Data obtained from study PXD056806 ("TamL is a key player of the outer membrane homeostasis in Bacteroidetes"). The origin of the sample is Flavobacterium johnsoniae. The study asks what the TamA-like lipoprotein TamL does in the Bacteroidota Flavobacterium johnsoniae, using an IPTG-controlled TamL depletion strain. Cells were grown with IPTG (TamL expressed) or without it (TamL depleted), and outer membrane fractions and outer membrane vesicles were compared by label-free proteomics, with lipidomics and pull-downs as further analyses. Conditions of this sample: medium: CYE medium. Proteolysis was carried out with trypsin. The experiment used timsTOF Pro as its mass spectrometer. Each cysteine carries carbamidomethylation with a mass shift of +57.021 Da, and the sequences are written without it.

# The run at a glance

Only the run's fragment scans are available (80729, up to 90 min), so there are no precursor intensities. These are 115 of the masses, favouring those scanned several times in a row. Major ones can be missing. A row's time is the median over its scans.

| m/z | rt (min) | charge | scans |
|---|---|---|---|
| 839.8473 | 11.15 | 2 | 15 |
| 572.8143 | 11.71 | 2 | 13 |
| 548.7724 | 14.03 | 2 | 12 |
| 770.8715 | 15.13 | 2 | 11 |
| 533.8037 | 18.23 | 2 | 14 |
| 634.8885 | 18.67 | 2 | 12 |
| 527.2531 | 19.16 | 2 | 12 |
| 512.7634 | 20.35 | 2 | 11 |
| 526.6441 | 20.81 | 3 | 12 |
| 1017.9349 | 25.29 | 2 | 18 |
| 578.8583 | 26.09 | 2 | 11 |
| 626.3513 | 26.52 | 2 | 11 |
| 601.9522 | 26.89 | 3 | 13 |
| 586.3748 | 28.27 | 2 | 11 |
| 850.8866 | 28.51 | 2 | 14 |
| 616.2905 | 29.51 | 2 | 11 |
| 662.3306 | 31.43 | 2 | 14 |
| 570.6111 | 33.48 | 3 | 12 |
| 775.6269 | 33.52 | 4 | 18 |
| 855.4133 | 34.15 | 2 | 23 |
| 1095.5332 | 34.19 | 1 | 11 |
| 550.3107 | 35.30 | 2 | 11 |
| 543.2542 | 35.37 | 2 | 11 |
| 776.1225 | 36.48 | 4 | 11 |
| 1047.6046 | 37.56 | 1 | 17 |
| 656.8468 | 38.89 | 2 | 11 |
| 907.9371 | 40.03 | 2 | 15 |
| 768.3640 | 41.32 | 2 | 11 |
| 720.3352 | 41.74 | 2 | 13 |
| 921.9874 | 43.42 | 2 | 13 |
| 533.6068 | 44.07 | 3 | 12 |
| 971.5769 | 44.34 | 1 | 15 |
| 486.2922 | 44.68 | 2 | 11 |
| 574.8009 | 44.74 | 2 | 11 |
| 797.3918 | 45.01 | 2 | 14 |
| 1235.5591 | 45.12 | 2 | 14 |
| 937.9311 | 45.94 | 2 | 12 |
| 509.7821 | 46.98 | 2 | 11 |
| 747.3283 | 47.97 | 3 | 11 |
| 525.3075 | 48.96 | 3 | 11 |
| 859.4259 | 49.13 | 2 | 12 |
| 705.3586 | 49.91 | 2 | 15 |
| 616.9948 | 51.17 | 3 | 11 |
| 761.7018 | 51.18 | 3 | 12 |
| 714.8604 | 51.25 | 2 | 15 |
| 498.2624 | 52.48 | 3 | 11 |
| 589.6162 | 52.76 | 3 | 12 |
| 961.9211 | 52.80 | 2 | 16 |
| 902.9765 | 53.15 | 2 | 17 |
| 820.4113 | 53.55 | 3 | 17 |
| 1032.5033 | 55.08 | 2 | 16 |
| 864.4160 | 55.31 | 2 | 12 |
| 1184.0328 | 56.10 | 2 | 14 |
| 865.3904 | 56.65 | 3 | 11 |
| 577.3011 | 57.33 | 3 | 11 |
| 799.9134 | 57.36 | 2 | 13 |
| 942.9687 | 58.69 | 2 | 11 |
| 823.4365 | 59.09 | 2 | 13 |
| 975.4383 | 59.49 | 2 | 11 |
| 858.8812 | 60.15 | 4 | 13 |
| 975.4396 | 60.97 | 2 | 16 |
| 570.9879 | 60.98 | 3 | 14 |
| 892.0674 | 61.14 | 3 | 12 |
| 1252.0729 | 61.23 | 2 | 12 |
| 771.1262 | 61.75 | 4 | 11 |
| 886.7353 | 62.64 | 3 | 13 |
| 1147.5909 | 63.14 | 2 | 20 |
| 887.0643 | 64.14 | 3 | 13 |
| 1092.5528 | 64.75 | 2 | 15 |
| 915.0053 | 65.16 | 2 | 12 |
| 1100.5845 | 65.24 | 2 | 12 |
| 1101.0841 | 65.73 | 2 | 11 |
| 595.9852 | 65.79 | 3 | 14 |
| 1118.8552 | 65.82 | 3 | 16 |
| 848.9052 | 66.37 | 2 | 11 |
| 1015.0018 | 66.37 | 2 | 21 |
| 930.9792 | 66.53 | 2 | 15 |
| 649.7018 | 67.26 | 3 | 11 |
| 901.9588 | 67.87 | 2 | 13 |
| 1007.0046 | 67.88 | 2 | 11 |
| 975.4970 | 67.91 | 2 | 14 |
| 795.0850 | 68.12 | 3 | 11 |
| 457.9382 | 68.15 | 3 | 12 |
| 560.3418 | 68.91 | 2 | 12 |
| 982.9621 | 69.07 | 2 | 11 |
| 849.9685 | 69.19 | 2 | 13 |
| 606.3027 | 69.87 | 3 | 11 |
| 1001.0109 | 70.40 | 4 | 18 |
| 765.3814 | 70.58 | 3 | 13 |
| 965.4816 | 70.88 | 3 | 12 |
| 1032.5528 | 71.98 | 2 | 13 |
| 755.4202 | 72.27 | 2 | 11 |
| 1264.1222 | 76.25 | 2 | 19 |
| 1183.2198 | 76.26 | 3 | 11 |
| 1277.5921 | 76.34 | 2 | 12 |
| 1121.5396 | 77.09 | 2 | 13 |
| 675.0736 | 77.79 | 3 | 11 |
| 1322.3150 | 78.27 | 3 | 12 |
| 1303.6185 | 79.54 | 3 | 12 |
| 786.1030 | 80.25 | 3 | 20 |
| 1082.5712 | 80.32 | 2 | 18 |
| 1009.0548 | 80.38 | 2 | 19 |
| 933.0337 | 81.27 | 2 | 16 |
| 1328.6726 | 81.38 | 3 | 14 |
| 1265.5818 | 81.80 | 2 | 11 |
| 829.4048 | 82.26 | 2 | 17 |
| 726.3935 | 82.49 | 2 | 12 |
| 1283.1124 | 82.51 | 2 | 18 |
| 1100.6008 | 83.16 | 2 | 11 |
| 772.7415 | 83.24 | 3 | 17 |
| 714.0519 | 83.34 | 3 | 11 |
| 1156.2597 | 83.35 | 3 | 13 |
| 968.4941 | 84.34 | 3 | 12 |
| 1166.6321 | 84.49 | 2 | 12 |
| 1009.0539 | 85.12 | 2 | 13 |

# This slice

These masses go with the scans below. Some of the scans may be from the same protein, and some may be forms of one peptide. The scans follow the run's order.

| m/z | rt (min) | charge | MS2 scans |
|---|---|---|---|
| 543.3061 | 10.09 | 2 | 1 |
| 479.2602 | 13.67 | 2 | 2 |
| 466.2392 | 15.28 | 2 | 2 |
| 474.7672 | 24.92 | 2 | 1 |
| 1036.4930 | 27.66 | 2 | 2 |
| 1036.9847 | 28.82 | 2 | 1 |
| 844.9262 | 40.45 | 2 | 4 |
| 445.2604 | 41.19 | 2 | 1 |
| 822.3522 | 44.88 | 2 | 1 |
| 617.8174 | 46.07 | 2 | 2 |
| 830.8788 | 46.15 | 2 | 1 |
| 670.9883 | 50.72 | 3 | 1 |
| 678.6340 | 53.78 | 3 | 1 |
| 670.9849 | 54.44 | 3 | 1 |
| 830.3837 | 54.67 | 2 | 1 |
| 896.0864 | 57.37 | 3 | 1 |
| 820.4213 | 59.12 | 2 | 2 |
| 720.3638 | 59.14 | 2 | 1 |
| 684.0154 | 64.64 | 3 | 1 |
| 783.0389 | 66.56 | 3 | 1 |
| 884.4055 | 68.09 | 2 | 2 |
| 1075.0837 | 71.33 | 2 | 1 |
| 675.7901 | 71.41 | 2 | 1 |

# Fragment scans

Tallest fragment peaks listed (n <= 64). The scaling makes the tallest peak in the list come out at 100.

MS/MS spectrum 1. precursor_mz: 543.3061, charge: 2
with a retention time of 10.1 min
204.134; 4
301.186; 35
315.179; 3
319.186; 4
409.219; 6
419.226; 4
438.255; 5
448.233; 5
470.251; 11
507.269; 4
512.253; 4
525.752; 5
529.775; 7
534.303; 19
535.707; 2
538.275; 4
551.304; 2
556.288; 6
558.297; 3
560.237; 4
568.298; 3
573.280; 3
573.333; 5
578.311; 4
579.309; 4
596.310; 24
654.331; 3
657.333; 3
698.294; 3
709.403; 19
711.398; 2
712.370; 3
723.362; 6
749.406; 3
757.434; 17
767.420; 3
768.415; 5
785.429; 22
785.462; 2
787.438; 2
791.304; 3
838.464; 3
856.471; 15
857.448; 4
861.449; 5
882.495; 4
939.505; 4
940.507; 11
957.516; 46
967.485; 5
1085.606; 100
Interpreted peaks: 204.134 = y(2) +GK; 301.186 = y(3) +P; 438.255 = y(4) +H; 596.310 = y(6) +GT; 709.403 = y(7) +I; 856.471 = y(8) +F; 957.516 = y(9) +T; 785.429 = b(7); 882.495 = b(8) +P; 939.505 = b(9) +G; 470.251 = b(9)++; 578.311 = y(6)-H2O; 838.464 = y(8)-H2O; 940.507 = y(9)-NH3; 767.420 = b(7)-H2O; 768.415 = b(7)-NH3; 757.434 = a(7); 534.303 = precursor-H2O++; 1085.606 = precursor; 409.219 = internal-IGTH; 419.226 = internal-TFIG
Best hit: KTFIGTHPGK - 0.99
Source protein: TonB-dependent transporter Oar-like beta-barrel domain-containing protein (Fjoh_3841, A5FD66)

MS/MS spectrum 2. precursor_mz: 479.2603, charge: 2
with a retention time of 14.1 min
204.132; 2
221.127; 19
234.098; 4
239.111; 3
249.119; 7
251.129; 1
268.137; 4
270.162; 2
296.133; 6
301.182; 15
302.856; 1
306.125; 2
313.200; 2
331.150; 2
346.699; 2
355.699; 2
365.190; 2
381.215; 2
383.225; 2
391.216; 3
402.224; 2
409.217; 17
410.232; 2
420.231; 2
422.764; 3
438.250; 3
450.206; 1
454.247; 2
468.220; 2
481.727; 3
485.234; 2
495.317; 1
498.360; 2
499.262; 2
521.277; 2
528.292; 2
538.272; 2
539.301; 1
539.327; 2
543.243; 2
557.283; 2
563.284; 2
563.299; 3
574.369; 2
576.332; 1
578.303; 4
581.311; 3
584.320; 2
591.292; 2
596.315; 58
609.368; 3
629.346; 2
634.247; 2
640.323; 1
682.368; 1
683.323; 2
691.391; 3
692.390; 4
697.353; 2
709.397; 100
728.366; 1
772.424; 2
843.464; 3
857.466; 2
Compared with scan 1, this peptide measures about 128.09 Da lighter. Recurring here: that scan's y(2), y(3), y(4), y(6) and y(7).
Interpreted peaks: 204.132 = y(2) +GK; 301.182 = y(3) +P; 438.250 = y(4) +H; 539.301 = y(5) +T; 596.315 = y(6) +G; 709.397 = y(7) +I; 249.119 = b(2) +TF; 521.277 = y(5)-H2O; 578.303 = y(6)-H2O; 691.391 = y(7)-H2O; 420.231 = y(8)-NH3++; 221.127 = a(2); 239.111 = internal-TH; 296.133 = internal-GTH; 409.217 = internal-IGTH
Best hit: TFIGTHPGK - 0.99
Source protein: TonB-dependent transporter Oar-like beta-barrel domain-containing protein (Fjoh_3841, A5FD66)

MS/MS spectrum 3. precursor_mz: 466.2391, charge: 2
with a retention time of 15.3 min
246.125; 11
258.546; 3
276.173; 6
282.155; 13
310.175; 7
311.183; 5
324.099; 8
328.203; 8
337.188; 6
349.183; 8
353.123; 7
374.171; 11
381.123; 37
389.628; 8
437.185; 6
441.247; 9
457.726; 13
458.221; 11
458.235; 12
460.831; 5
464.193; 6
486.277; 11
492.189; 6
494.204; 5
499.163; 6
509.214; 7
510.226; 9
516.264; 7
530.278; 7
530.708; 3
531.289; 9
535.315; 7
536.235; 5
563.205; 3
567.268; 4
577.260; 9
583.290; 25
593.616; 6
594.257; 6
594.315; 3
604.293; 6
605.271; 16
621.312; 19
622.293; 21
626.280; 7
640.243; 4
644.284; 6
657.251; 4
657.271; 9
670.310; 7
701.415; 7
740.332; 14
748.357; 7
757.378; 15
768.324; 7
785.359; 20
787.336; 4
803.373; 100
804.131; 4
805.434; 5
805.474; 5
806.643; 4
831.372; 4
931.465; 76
Interpreted peaks: 310.175 = y(2) +YK; 583.290 = y(4) +CL; 803.373 = y(6) +GY; 349.183 = b(3) +KGY; 509.214 = b(4) +C; 622.293 = b(5) +L; 785.359 = b(6) +Y; 492.189 = b(4)-NH3; 604.293 = b(5)-H2O; 605.271 = b(5)-NH3; 768.324 = b(6)-NH3; 457.726 = precursor-NH3++; 931.465 = precursor; 381.123 = internal-GYC; 437.185 = internal-YCL; 494.204 = internal-GYCL
Best hit: KGYCLYK - 0.90
Source protein: Hydrogenase (NiFe) small subunit HydA (Fjoh_3906, A5FD04)

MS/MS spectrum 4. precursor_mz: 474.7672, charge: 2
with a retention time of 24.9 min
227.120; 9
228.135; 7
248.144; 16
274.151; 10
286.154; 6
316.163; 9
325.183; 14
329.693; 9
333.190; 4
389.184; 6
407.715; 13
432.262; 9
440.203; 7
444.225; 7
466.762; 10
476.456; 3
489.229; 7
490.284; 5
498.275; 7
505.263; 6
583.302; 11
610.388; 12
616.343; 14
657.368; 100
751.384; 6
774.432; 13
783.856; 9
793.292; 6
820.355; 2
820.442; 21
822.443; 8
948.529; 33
Interpreted peaks: 333.190 = y(2) +WK; 432.262 = y(3) +V; 657.368 = y(5) +PQ; 820.442 = y(6) +Y; 616.343 = b(5); 316.163 = y(2)-NH3; 274.151 = b(2)-H2O; 948.529 = precursor; 228.135 = internal-QV; 286.154 = internal-VW; 325.183 = internal-PQV; 389.184 = internal-YPQ
Best hit: KYPQVWK - 0.95
Source protein: TonB-dependent transporter Oar-like beta-barrel domain-containing protein (Fjoh_3841, A5FD66)

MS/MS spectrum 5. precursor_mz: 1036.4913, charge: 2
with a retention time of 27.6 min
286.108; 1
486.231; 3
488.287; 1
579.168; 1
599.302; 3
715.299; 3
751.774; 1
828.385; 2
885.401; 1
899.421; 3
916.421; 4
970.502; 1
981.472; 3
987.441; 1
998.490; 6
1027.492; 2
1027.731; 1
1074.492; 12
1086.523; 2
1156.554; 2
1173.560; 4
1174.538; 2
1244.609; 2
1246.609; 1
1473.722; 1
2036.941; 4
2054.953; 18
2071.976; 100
Interpreted peaks: 916.421 = y(8); 1074.492 = y(10) +SA; 1173.560 = y(11) +V; 486.231 = b(5); 715.299 = b(7) +ND; 828.385 = b(8) +L; 899.421 = b(9) +A; 998.490 = b(10) +V; 1156.554 = b(12) +SA; 981.472 = b(10)-NH3; 1027.492 = precursor-H2O++; 2071.976 = precursor
Best hit: SINGNNDLAVSASNNNTPNR - 0.90
Source protein: TonB-dependent transporter Oar-like beta-barrel domain-containing protein (Fjoh_3841, A5FD66)

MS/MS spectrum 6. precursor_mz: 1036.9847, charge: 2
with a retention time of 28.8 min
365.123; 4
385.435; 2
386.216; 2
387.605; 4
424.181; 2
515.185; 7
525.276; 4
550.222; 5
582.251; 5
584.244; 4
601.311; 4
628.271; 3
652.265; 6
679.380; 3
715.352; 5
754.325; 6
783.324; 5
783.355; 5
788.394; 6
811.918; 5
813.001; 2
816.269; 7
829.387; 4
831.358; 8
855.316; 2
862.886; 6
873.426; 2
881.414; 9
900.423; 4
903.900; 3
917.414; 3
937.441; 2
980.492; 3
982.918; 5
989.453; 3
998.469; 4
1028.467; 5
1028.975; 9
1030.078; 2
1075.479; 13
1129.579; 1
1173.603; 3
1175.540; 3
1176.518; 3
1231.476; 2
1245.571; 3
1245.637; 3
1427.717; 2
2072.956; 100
Interpreted peaks: 386.216 = y(3) +PNR; 601.311 = y(5) +NT; 715.352 = y(6) +N; 917.414 = y(8) +SN[Deamidated]; 1075.479 = y(10) +SA; 1245.571 = y(12) +AV; 881.414 = b(9)-H2O; 980.492 = b(10)-H2O; 1028.467 = precursor-NH3++; 2072.956 = precursor; 1028.975 = precursor-NH3++ 13C
Best hit: SINGNNDLAVSASN[Deamidated]NNTPNR - 0.70
Source protein: TonB-dependent transporter Oar-like beta-barrel domain-containing protein (Fjoh_3841, A5FD66), if the peptide is right

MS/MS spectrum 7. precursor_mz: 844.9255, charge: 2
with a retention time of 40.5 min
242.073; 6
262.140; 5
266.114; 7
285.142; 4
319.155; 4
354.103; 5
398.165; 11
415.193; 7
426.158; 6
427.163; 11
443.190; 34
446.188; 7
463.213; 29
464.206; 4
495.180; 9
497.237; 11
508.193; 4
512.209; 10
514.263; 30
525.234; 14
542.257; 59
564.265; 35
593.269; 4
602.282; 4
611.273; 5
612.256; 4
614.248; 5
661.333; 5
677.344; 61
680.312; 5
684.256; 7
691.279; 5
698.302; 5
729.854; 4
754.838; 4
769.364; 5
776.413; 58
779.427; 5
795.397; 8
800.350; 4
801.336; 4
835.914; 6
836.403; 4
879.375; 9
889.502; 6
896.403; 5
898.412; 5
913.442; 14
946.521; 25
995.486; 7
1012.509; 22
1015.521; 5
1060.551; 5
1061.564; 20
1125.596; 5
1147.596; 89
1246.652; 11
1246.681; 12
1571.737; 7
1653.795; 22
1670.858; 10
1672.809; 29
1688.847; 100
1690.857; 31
Interpreted peaks: 262.140 = y(2) +DK; 463.213 = y(4) +NS; 564.265 = y(5) +T; 677.344 = y(6) +L; 776.413 = y(7) +V; 889.502 = y(8) +I; 946.521 = y(9) +G; 1060.551 = y(10) +N; 1147.596 = y(11) +S; 1246.652 = y(12) +V; 795.397 = y(15)++ +NDN; 443.190 = b(4); 542.257 = b(5) +V; 800.350 = b(8) +SNG; 913.442 = b(9) +I; 1012.509 = b(10) +V; 1125.596 = b(11) +L; 446.188 = y(4)-NH3; 729.854 = y(14)-NH3++; 1571.737 = y(15)-H2O; 426.158 = b(4)-NH3; 525.234 = b(5)-NH3; 611.273 = b(6)-H2O; 612.256 = b(6)-NH3; 896.403 = b(9)-NH3; 995.486 = b(10)-NH3; 415.193 = a(4); 514.263 = a(5); 835.914 = precursor-H2O++; 836.403 = precursor-NH3++; 1688.847 = precursor
Best hit: VNDNVSNGIVLTNSDK - 0.99
Source protein: TonB-dependent transporter Oar-like beta-barrel domain-containing protein (Fjoh_3841, A5FD66)

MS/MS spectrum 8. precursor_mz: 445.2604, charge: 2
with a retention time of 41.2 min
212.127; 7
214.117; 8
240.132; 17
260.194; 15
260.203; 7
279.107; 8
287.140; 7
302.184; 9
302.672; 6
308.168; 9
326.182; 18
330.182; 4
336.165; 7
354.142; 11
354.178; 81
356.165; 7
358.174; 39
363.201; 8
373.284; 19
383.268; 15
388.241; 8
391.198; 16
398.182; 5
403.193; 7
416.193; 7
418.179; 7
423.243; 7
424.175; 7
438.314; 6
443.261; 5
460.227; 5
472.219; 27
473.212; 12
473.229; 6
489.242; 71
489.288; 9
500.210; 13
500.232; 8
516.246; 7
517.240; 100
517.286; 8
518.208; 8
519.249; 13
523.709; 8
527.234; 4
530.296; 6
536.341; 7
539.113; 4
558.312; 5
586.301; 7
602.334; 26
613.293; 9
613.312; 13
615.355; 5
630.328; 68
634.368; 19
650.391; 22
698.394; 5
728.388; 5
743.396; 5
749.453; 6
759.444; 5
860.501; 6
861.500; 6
Interpreted peaks: 260.194 = y(2) +LK; 373.284 = y(3) +I; 536.341 = y(4) +Y; 650.391 = y(5) +N; 240.132 = b(3) +LS[Dehydrated]G; 354.178 = b(4) +N; 517.240 = b(5) +Y; 630.328 = b(6) +I; 743.396 = b(7) +L; 336.165 = b(4)-H2O; 500.210 = b(5)-NH3; 613.293 = b(6)-NH3; 326.182 = a(4); 489.242 = a(5); 391.198 = internal-NYI
Best hit: LS[Dehydrated]GNYILK - 0.80
Source protein: Type 9 secretion system plug protein N-terminal domain-containing protein (SAMN05444388_101146, A0A1M5FX00), if the peptide is right

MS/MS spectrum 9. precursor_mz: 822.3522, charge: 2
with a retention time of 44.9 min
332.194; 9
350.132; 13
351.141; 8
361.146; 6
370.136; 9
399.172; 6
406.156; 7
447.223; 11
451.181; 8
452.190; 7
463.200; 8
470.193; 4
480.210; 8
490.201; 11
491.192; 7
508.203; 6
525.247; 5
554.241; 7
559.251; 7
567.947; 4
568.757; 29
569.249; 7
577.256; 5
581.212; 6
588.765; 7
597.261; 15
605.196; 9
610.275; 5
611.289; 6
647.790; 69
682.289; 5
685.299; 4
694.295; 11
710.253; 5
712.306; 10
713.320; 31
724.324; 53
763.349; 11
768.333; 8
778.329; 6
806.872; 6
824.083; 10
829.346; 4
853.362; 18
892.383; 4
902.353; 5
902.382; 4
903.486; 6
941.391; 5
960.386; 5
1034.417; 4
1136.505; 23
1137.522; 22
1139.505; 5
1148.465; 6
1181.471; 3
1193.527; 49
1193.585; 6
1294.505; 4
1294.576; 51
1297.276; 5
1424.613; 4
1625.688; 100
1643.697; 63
Interpreted peaks: 332.194 = y(3) +ANK; 447.223 = y(4) +D; 610.275 = y(5) +Y; 724.324 = y(6) +N; 853.362 = y(7) +E; 1136.505 = y(9) +PW; 568.757 = y(9)++; 1193.527 = y(10) +G; 597.261 = y(10)++; 1294.576 = y(11) +T; 647.790 = y(11)++; 712.306 = y(12)++ +E; 350.132 = b(3) +GYE; 451.181 = b(4) +T; 508.203 = b(5) +G; 1034.417 = b(9); 490.201 = b(5)-H2O; 902.382 = b(8)-H2O; 1294.505 = b(11)-H2O; 480.210 = a(5); 1643.697 = precursor
Best hit: GYETGPWENYDANK - 0.99
Source protein: TonB-dependent transporter Oar-like beta-barrel domain-containing protein (Fjoh_3841, A5FD66)

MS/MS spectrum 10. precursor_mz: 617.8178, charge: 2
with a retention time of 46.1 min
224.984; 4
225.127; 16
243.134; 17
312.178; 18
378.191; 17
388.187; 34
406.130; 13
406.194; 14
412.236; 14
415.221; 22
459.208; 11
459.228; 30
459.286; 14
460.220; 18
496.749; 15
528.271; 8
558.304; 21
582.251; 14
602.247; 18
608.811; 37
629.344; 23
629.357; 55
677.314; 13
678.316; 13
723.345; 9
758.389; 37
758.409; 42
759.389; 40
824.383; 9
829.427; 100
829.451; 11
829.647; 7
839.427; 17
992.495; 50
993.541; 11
Interpreted peaks: 312.178 = y(2) +HR; 558.304 = y(4) +FV; 629.357 = y(5) +A; 758.389 = y(6) +E; 829.427 = y(7) +A; 415.221 = y(7)++; 992.495 = y(8) +Y; 496.749 = y(8)++; 243.134 = b(2) +EI; 406.194 = b(3) +Y; 677.314 = b(6) +AEA; 824.383 = b(7) +F; 225.127 = b(2)-H2O; 388.187 = b(3)-H2O; 459.228 = b(4)-H2O; 608.811 = precursor-H2O++
Best hit: EIYAEAFVHR - 0.99
Source protein: RagB/SusD domain protein (Fjoh_3944, A5FCW3)

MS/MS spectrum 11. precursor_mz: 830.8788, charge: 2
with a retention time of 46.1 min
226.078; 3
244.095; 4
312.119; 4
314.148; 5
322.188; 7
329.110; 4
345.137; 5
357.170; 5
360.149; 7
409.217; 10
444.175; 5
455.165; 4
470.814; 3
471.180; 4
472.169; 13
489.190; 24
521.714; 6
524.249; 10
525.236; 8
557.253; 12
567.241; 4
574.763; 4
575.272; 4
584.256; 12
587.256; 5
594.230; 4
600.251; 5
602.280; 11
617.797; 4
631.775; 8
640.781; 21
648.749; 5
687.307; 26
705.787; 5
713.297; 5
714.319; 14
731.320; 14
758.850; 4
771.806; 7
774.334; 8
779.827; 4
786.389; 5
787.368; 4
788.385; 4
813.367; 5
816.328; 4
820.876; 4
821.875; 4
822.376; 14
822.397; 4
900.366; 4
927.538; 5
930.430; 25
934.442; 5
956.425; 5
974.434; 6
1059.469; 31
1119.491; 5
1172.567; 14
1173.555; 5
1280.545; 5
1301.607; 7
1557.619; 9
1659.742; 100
Interpreted peaks: 322.188 = y(2) +FR; 409.217 = y(3) +S; 524.249 = y(4) +N[Deamidated]; 687.307 = y(5) +Y; 786.389 = y(6) +V; 930.430 = y(8) +GS; 1059.469 = y(9) +E; 1172.567 = y(10) +I; 1301.607 = y(11) +E; 758.850 = y(13)++ +TN; 787.368 = y(14)++ +G; 360.149 = b(4); 489.190 = b(5) +E; 602.280 = b(6) +I; 731.320 = b(7) +E; 974.434 = b(10) +GSV; 471.180 = b(5)-H2O; 472.169 = b(5)-NH3; 713.297 = b(7)-H2O; 956.425 = b(10)-H2O; 1119.491 = b(11)-H2O; 821.875 = precursor-H2O++; 822.376 = precursor-NH3++; 244.095 = internal-NE
Best hit: SGTNEIEGSVYN[Deamidated]SFR - 0.99
Source protein: TonB-dependent transporter Oar-like beta-barrel domain-containing protein (Fjoh_3841, A5FD66)

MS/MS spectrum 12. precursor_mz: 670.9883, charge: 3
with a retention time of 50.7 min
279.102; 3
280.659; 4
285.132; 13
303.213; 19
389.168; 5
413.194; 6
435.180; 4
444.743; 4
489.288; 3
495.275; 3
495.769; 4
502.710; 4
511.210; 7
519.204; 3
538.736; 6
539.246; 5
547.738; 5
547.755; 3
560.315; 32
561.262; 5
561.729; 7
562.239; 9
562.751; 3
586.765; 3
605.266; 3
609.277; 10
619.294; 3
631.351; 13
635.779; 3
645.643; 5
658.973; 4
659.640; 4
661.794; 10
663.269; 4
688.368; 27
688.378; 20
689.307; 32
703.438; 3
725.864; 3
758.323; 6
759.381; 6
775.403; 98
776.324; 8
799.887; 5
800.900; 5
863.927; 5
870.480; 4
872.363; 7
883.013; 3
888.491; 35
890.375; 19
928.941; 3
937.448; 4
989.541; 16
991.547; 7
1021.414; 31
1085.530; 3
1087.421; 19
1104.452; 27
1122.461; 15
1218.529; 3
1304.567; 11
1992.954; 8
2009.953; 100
Interpreted peaks: 303.213 = y(2) +KR; 560.315 = y(5) +AAD; 280.659 = y(5)++; 631.351 = y(6) +A; 688.378 = y(7) +G; 775.403 = y(8) +S; 888.491 = y(9) +L; 444.743 = y(9)++; 989.541 = y(10) +T; 495.275 = y(10)++; 725.864 = y(14)++; 285.132 = b(2) +HF; 413.194 = b(3) +Q; 689.307 = b(5) +FE; 776.324 = b(6) +S; 890.375 = b(7) +N; 1021.414 = b(8) +M; 511.210 = b(8)++; 1122.461 = b(9) +T; 561.729 = b(9)++; 661.794 = b(11)++ +LS; 870.480 = y(9)-H2O; 758.323 = b(6)-H2O; 872.363 = b(7)-H2O; 1104.452 = b(9)-H2O; 1218.529 = b(10)-NH3; 609.277 = b(10)-H2O++; 1304.567 = b(11)-H2O; 2009.953 = precursor
Best hit: HFQFESNMTLSGAAADKR picked at isotope +1 - 0.90
Source protein: 4Fe-4S ferredoxin, iron-sulfur binding domain protein (Fjoh_1635, A5FJF2)

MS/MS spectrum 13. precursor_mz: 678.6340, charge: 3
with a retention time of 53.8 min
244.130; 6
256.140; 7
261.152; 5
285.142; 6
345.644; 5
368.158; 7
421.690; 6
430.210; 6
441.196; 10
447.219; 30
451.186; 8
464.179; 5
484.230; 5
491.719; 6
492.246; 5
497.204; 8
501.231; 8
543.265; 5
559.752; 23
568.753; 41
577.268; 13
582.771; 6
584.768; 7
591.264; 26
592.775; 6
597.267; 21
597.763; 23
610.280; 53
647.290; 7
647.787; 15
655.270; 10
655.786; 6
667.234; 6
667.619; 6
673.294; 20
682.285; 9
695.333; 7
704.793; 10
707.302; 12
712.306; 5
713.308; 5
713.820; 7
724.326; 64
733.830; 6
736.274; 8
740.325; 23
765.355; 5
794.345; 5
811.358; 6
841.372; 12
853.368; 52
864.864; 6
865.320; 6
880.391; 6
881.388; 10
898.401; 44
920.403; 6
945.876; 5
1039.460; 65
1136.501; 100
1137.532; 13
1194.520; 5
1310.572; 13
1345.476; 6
Compared with scan 9, the neutral mass is about 390.19 Da heavier. Recurring here: scan 9's y(5), y(6), y(7), y(9), y(9)++, y(10)++, y(11)++ and y(12)++. Moved by the same mass: that scan's b(3) to 740.325 (b(6) here), b(4) to 841.372 (b(7) here), b(5) to 898.401 (b(8) here).
Interpreted peaks: 261.152 = y(2) +NK; 447.219 = y(4) +DA; 610.280 = y(5) +Y; 724.326 = y(6) +N; 853.368 = y(7) +E; 1039.460 = y(8) +W; 1136.501 = y(9) +P; 568.753 = y(9)++; 597.267 = y(10)++ +G; 647.787 = y(11)++ +T; 712.306 = y(12)++ +E; 244.130 = b(2) +DK; 740.325 = b(6); 841.372 = b(7) +T; 898.401 = b(8) +G; 591.264 = b(10)++ +PW; 1310.572 = b(11) +E; 655.786 = b(11)++; 794.345 = b(13)++ +NY; 707.302 = y(6)-NH3; 559.752 = y(9)-H2O++; 430.210 = b(4)-H2O; 880.391 = b(8)-H2O; 441.196 = b(8)-NH3++; 368.158 = internal-FGY; 464.179 = internal-NYDA; 497.204 = internal-FGYE; 597.763 = y(10)++ 13C
Best hit: DKFGYETGPWENYDANK - 0.99
Source protein: TonB-dependent transporter Oar-like beta-barrel domain-containing protein (Fjoh_3841, A5FD66)

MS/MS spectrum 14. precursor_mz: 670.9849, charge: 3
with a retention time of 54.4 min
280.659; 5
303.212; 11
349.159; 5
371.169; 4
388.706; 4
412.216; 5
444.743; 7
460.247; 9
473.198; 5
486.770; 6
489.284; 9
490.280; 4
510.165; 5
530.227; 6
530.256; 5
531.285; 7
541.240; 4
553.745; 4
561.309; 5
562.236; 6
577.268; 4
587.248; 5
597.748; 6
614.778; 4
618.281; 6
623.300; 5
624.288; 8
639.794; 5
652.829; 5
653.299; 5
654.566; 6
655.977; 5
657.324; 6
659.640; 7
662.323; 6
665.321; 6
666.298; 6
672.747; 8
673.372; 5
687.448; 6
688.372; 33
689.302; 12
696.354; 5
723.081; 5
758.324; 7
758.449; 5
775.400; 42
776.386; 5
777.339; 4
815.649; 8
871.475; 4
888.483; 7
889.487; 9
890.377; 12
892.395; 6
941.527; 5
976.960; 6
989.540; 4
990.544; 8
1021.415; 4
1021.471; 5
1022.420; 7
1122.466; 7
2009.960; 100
Interpreted peaks: 303.212 = y(2) +KR; 489.284 = y(4) +AD; 280.659 = y(5)++ +A; 688.372 = y(7) +GA; 775.400 = y(8) +S; 888.483 = y(9) +L; 444.743 = y(9)++; 989.540 = y(10) +T; 689.302 = b(5); 890.377 = b(7) +SN; 1021.415 = b(8) +M; 1122.466 = b(9) +T; 618.281 = b(10)++ +L; 871.475 = y(9)-NH3; 758.324 = b(6)-H2O; 889.487 = y(9) 13C; 990.544 = y(10) 13C; 1022.420 = b(8) 13C
Best hit: HFQFESNMTLSGAAADKR picked at isotope +1 - 0.90
Source protein: 4Fe-4S ferredoxin, iron-sulfur binding domain protein (Fjoh_1635, A5FJF2)

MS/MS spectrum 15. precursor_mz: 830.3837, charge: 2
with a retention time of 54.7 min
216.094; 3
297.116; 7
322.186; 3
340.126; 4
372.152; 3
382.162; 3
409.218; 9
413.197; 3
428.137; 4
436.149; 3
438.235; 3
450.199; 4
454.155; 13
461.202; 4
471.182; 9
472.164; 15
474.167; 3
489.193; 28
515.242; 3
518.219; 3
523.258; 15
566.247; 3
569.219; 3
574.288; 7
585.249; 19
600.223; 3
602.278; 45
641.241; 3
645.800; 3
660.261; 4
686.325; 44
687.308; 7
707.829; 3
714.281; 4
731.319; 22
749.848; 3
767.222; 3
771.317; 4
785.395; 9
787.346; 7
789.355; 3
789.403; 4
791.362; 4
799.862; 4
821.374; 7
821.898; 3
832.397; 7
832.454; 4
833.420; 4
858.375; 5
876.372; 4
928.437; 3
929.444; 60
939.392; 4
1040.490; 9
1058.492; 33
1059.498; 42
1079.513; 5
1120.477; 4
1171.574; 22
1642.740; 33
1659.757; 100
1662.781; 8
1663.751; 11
Relative to scan 11, this peptide measures about 0.99 Da lighter. Shared peaks include that scan's b(5), b(6), b(7), y(2) and y(3). Shifted by that mass: scan 11's y(4) to 523.258, y(5) to 686.325, y(6) to 785.395, y(8) to 929.444, y(9) to 1058.492.
Interpreted peaks: 322.186 = y(2) +FR; 409.218 = y(3) +S; 523.258 = y(4) +N; 686.325 = y(5) +Y; 785.395 = y(6) +V; 929.444 = y(8) +GS; 1058.492 = y(9) +E; 1171.574 = y(10) +I; 707.829 = y(12)++ +NE; 489.193 = b(5); 602.278 = b(6) +I; 731.319 = b(7) +E; 749.848 = y(13)-NH3++; 471.182 = b(5)-H2O; 472.164 = b(5)-NH3; 585.249 = b(6)-NH3; 771.317 = b(8)-NH3; 1120.477 = b(11)-NH3; 461.202 = a(5); 821.374 = precursor-H2O++; 1659.757 = precursor; 1059.498 = y(9) 13C
Best hit: SGTNEIEGSVYNSFR - 0.99
Source protein: TonB-dependent transporter Oar-like beta-barrel domain-containing protein (Fjoh_3841, A5FD66)

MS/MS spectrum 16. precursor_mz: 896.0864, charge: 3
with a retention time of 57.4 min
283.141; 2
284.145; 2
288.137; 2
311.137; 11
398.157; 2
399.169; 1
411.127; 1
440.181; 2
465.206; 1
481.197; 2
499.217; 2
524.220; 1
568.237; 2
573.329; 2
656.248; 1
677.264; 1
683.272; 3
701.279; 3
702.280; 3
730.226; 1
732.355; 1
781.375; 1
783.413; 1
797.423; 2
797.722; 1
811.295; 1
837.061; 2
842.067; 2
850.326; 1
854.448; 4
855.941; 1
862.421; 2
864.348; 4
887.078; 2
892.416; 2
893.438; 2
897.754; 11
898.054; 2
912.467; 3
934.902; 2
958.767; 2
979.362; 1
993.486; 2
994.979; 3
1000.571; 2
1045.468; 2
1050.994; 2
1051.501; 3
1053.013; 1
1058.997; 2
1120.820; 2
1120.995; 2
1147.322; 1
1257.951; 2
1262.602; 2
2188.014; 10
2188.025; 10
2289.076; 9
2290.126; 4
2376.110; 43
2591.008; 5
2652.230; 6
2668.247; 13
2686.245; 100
Interpreted peaks: 797.423 = y(15)++; 854.448 = y(17)++ +GG; 993.486 = y(19)++ +YD; 1050.994 = y(20)++ +D; 2188.025 = y(21) +S; 2289.076 = y(22) +T; 2376.110 = y(23) +S; 311.137 = b(2) +YF; 499.217 = b(4) +ST; 701.279 = b(6) +SD; 864.348 = b(7) +Y; 979.362 = b(8) +D; 934.902 = b(17)++; 568.237 = b(5)-H2O; 683.272 = b(6)-H2O; 283.141 = a(2); 2686.245 = precursor; 1051.501 = y(20)++ 13C
Best hit: YFSTSDYDGGYSAQGLRPGGPYTVK - 0.90
Source protein: TonB-dependent transporter Oar-like beta-barrel domain-containing protein (Fjoh_3841, A5FD66)

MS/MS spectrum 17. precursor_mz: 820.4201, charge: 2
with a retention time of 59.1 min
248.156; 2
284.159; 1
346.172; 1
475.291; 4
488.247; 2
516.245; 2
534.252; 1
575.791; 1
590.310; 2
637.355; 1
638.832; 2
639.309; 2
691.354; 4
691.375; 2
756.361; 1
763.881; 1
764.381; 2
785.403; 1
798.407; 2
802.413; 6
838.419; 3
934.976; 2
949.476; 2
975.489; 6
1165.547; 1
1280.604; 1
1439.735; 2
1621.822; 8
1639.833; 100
Interpreted peaks: 248.156 = y(2) +TK; 475.291 = y(4) +NL; 590.310 = y(5) +D; 691.354 = y(6) +T; 838.419 = y(7) +F; 975.489 = y(8) +H; 488.247 = y(8)++; 638.832 = y(11)++ +STL; 1439.735 = y(12) +Y; 763.881 = y(13)++ +S; 802.413 = b(7); 949.476 = b(8) +F; 1165.547 = b(10) +TD; 346.172 = b(3)-H2O; 534.252 = b(5)-H2O; 1639.833 = precursor; 764.381 = y(13)++ 13C
Best hit: LSYSTLHFTDNLTK - 0.99
Source protein: TonB-dependent transporter Oar-like beta-barrel domain-containing protein (Fjoh_3841, A5FD66)

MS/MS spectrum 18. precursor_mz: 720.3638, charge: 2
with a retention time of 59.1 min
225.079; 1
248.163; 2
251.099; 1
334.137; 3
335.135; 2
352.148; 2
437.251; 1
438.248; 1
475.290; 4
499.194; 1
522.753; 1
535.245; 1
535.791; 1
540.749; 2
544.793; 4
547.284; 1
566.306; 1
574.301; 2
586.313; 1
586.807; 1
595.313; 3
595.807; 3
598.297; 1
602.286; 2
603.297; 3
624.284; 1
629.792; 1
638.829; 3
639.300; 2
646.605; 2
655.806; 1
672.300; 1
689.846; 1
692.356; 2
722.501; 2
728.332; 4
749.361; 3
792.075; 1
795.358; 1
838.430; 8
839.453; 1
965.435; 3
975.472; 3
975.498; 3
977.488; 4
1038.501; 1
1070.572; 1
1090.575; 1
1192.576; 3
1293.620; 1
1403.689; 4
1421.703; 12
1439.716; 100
Against scan 17, this peptide measures about 200.11 Da lighter. Recurring here: scan 17's y(2), y(4), y(7), y(8) and y(11)++. Moved by the same mass: scan 17's b(7) to 602.286 (b(5) here), b(8) to 749.361 (b(6) here), b(10) to 965.435 (b(8) here).
Interpreted peaks: 248.163 = y(2) +TK; 475.290 = y(4) +NL; 838.430 = y(7) +FTD; 975.498 = y(8) +H; 544.793 = y(9)++ +L; 595.313 = y(10)++ +T; 638.829 = y(11)++ +S; 251.099 = b(2) +YS; 352.148 = b(3) +T; 602.286 = b(5) +LH; 749.361 = b(6) +F; 965.435 = b(8) +TD; 1192.576 = b(10) +NL; 1293.620 = b(11) +T; 1070.572 = y(9)-H2O; 535.791 = y(9)-H2O++; 586.313 = y(10)-H2O++; 586.807 = y(10)-NH3++; 334.137 = b(3)-H2O; 574.301 = a(5); 1439.716 = precursor
Best hit: YSTLHFTDNLTK - 0.99
Source protein: TonB-dependent transporter Oar-like beta-barrel domain-containing protein (Fjoh_3841, A5FD66)

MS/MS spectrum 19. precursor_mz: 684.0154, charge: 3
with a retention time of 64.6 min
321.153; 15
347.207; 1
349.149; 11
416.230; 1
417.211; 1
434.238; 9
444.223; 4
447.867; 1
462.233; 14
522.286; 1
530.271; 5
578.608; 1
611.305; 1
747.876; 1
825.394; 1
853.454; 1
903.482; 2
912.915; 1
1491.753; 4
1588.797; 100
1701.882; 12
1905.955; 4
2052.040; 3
Interpreted peaks: 522.286 = y(4); 825.394 = y(7) +TSD; 1491.753 = y(14); 1588.797 = y(15) +P; 1701.882 = y(16) +I; 1905.955 = y(18) +GF; 349.149 = b(4); 462.233 = b(5) +I; 444.223 = b(5)-H2O; 853.454 = b(9)-H2O; 321.153 = a(4); 434.238 = a(5)
Best hit: SGGFIPGVRPGAETSDFLDK - 0.90
Source protein: Protein translocase subunit SecY (secY, A0A1M7D911)

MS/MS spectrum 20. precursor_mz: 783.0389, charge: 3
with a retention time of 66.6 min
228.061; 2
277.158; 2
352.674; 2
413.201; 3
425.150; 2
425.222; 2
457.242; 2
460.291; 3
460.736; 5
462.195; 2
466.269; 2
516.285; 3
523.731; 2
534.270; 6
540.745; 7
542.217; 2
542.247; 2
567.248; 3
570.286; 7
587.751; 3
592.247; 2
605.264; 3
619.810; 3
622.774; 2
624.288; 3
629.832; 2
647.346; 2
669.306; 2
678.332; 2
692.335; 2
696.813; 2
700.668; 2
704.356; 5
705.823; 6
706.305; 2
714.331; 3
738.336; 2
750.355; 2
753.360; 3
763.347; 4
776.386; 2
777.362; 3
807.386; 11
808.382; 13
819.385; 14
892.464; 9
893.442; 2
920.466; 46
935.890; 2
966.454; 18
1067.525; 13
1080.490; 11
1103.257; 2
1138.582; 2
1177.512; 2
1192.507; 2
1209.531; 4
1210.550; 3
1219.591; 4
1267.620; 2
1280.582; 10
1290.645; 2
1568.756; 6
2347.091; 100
Interpreted peaks: 460.291 = y(4); 704.356 = y(6) +DE; 819.385 = y(7) +D; 966.454 = y(8) +F; 1080.490 = y(9) +N; 540.745 = y(9)++; 1209.531 = y(10) +E; 605.264 = y(10)++; 1280.582 = y(11) +A; 714.331 = y(12)++ +F; 750.355 = b(6); 807.386 = b(7) +G; 920.466 = b(8) +L; 460.736 = b(8)++; 1067.525 = b(9) +F; 534.270 = b(9)++; 1138.582 = b(10) +A; 1267.620 = b(11) +E; 1192.507 = y(10)-NH3; 705.823 = y(12)-NH3++; 935.890 = b(16)-NH3++; 892.464 = a(8); 777.362 = precursor-NH3+++; 2347.091 = precursor
Best hit: RPYFDAGLFAENFDDENAKK - 0.99
Source protein: Hydrogenase (NiFe) small subunit HydA (Fjoh_3906, A5FD04)

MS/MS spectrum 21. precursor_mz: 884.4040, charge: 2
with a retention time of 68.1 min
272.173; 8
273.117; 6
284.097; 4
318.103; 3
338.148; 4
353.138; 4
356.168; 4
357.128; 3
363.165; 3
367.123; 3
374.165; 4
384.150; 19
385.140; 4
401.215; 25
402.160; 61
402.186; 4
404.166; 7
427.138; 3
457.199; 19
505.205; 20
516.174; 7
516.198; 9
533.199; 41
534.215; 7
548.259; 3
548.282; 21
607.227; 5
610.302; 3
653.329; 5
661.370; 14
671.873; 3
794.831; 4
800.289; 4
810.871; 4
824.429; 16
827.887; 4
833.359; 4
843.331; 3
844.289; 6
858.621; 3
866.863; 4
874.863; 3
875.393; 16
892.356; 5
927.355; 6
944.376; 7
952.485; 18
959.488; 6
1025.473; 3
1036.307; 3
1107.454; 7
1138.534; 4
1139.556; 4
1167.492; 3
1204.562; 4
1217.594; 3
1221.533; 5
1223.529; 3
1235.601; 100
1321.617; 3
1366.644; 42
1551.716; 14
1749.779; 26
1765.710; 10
Interpreted peaks: 272.173 = y(2) +PR; 401.215 = y(3) +E; 548.282 = y(4) +F; 661.370 = y(5) +L; 824.429 = y(6) +Y; 952.485 = y(7) +Q; 1138.534 = y(9) +DA; 1235.601 = y(10) +P; 1366.644 = y(11) +M; 273.117 = b(3) +NTG; 402.160 = b(4) +E; 533.199 = b(5) +M; 944.376 = b(9); 1107.454 = b(10) +Y; 1217.594 = y(10)-H2O; 384.150 = b(4)-H2O; 385.140 = b(4)-NH3; 516.174 = b(5)-NH3; 927.355 = b(9)-NH3; 374.165 = a(4); 505.205 = a(5); 875.393 = precursor-H2O++; 363.165 = internal-AQY
Best hit: NTGEMPDAQYLFEPR - 0.99
Source protein: TonB-dependent transporter Oar-like beta-barrel domain-containing protein (Fjoh_3841, A5FD66)

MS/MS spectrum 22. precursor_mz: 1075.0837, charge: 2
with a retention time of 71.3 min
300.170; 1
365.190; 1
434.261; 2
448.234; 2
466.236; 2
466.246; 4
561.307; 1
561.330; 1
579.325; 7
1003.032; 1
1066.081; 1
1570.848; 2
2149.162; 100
Interpreted peaks: 1570.848 = y(16); 365.190 = b(4); 466.246 = b(5) +T; 579.325 = b(6) +L; 448.234 = b(5)-H2O; 561.307 = b(6)-H2O; 1066.081 = precursor-H2O++; 2149.162 = precursor
Best hit: GAHVTLPGIDATQLTGLAGQTK - 0.60
Source protein: Protein translocase subunit SecY (secY, A0A1M7D911), if the peptide is right

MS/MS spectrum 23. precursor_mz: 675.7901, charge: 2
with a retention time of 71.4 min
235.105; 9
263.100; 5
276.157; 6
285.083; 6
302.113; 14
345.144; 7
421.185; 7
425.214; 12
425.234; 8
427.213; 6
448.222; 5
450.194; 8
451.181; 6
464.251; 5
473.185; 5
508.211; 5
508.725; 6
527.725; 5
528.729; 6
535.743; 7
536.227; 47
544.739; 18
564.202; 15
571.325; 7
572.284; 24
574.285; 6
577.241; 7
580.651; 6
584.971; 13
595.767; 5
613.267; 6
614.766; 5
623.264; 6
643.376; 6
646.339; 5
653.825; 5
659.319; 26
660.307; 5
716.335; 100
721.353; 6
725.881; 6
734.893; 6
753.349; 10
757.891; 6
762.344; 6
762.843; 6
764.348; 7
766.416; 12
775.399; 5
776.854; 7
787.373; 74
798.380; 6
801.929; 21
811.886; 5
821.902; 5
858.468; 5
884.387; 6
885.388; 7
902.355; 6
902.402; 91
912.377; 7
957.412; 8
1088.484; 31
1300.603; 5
Interpreted peaks: 425.214 = y(3) +YSR; 572.284 = y(4) +F; 659.319 = y(5) +S; 716.335 = y(6) +G; 787.373 = y(7) +A; 902.402 = y(8) +D; 1088.484 = y(9) +W; 544.739 = y(9)++; 263.100 = b(2) +DF; 564.202 = b(4) +WD; 884.387 = y(8)-H2O; 885.388 = y(8)-NH3; 535.743 = y(9)-H2O++; 536.227 = y(9)-NH3++; 235.105 = a(2); 421.185 = a(3); 302.113 = internal-WD
Best hit: DFWDAGSFYSR - 0.99
Source protein: Hydrogenase (NiFe) small subunit HydA (Fjoh_3906, A5FD04)

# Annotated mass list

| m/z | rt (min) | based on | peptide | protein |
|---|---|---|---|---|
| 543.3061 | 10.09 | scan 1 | KTFIGTHPGK | TonB-dependent transporter Oar-like beta-barrel domain-containing protein (A5FD66) |
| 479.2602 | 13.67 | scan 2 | TFIGTHPGK | TonB-dependent transporter Oar-like beta-barrel domain-containing protein (A5FD66) |
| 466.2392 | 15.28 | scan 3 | KGYCLYK | Hydrogenase (NiFe) small subunit HydA (A5FD04) |
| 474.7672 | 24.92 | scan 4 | KYPQVWK | TonB-dependent transporter Oar-like beta-barrel domain-containing protein (A5FD66) |
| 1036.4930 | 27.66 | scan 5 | SINGNNDLAVSASNNNTPNR | TonB-dependent transporter Oar-like beta-barrel domain-containing protein (A5FD66) |
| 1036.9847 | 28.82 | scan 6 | SINGNNDLAVSASN[Deamidated]NNTPNR (uncertain) | TonB-dependent transporter Oar-like beta-barrel domain-containing protein (A5FD66), if the peptide is right |
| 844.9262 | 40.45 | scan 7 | VNDNVSNGIVLTNSDK | TonB-dependent transporter Oar-like beta-barrel domain-containing protein (A5FD66) |
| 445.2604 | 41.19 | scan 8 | LS[Dehydrated]GNYILK (uncertain) | Type 9 secretion system plug protein N-terminal domain-containing protein (A0A1M5FX00), if the peptide is right |
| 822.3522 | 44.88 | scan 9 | GYETGPWENYDANK | TonB-dependent transporter Oar-like beta-barrel domain-containing protein (A5FD66) |
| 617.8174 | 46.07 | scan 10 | EIYAEAFVHR | RagB/SusD domain protein (A5FCW3) |
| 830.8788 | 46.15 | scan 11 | SGTNEIEGSVYN[Deamidated]SFR | TonB-dependent transporter Oar-like beta-barrel domain-containing protein (A5FD66) |
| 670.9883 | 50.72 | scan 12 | HFQFESNMTLSGAAADKR picked at isotope +1 | 4Fe-4S ferredoxin, iron-sulfur binding domain protein (A5FJF2) |
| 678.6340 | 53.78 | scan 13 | DKFGYETGPWENYDANK | TonB-dependent transporter Oar-like beta-barrel domain-containing protein (A5FD66) |
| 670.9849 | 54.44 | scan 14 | HFQFESNMTLSGAAADKR picked at isotope +1 | 4Fe-4S ferredoxin, iron-sulfur binding domain protein (A5FJF2) |
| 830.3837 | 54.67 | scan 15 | SGTNEIEGSVYNSFR | TonB-dependent transporter Oar-like beta-barrel domain-containing protein (A5FD66) |
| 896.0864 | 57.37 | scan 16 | YFSTSDYDGGYSAQGLRPGGPYTVK | TonB-dependent transporter Oar-like beta-barrel domain-containing protein (A5FD66) |
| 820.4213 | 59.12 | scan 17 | LSYSTLHFTDNLTK | TonB-dependent transporter Oar-like beta-barrel domain-containing protein (A5FD66) |
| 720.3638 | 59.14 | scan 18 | YSTLHFTDNLTK | TonB-dependent transporter Oar-like beta-barrel domain-containing protein (A5FD66) |
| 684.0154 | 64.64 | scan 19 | SGGFIPGVRPGAETSDFLDK | secY |
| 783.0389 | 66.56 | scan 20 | RPYFDAGLFAENFDDENAKK | Hydrogenase (NiFe) small subunit HydA (A5FD04) |
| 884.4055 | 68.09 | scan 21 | NTGEMPDAQYLFEPR | TonB-dependent transporter Oar-like beta-barrel domain-containing protein (A5FD66) |
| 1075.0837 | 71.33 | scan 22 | GAHVTLPGIDATQLTGLAGQTK (uncertain) | secY, if the peptide is right |
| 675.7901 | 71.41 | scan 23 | DFWDAGSFYSR | Hydrogenase (NiFe) small subunit HydA (A5FD04) |

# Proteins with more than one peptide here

- Scans 1, 2, 4, 5, 7, 9, 11, 13, 15, 16, 17, 18 and 21: 12 peptides of TonB-dependent transporter Oar-like beta-barrel domain-containing protein (Fjoh_3841, A5FD66). These scans cover residues 53-77, 239-253, 257-266, 340-356, 485-498, 632-646, 734-740, 800-815 and 863-882 of its 1105 residues. Scan 6 may belong here too.
- Scans 3, 20 and 23: 3 peptides of Hydrogenase (NiFe) small subunit HydA (Fjoh_3906, A5FD04). These scans cover residues 242-267 and 305-315 of its 375 residues.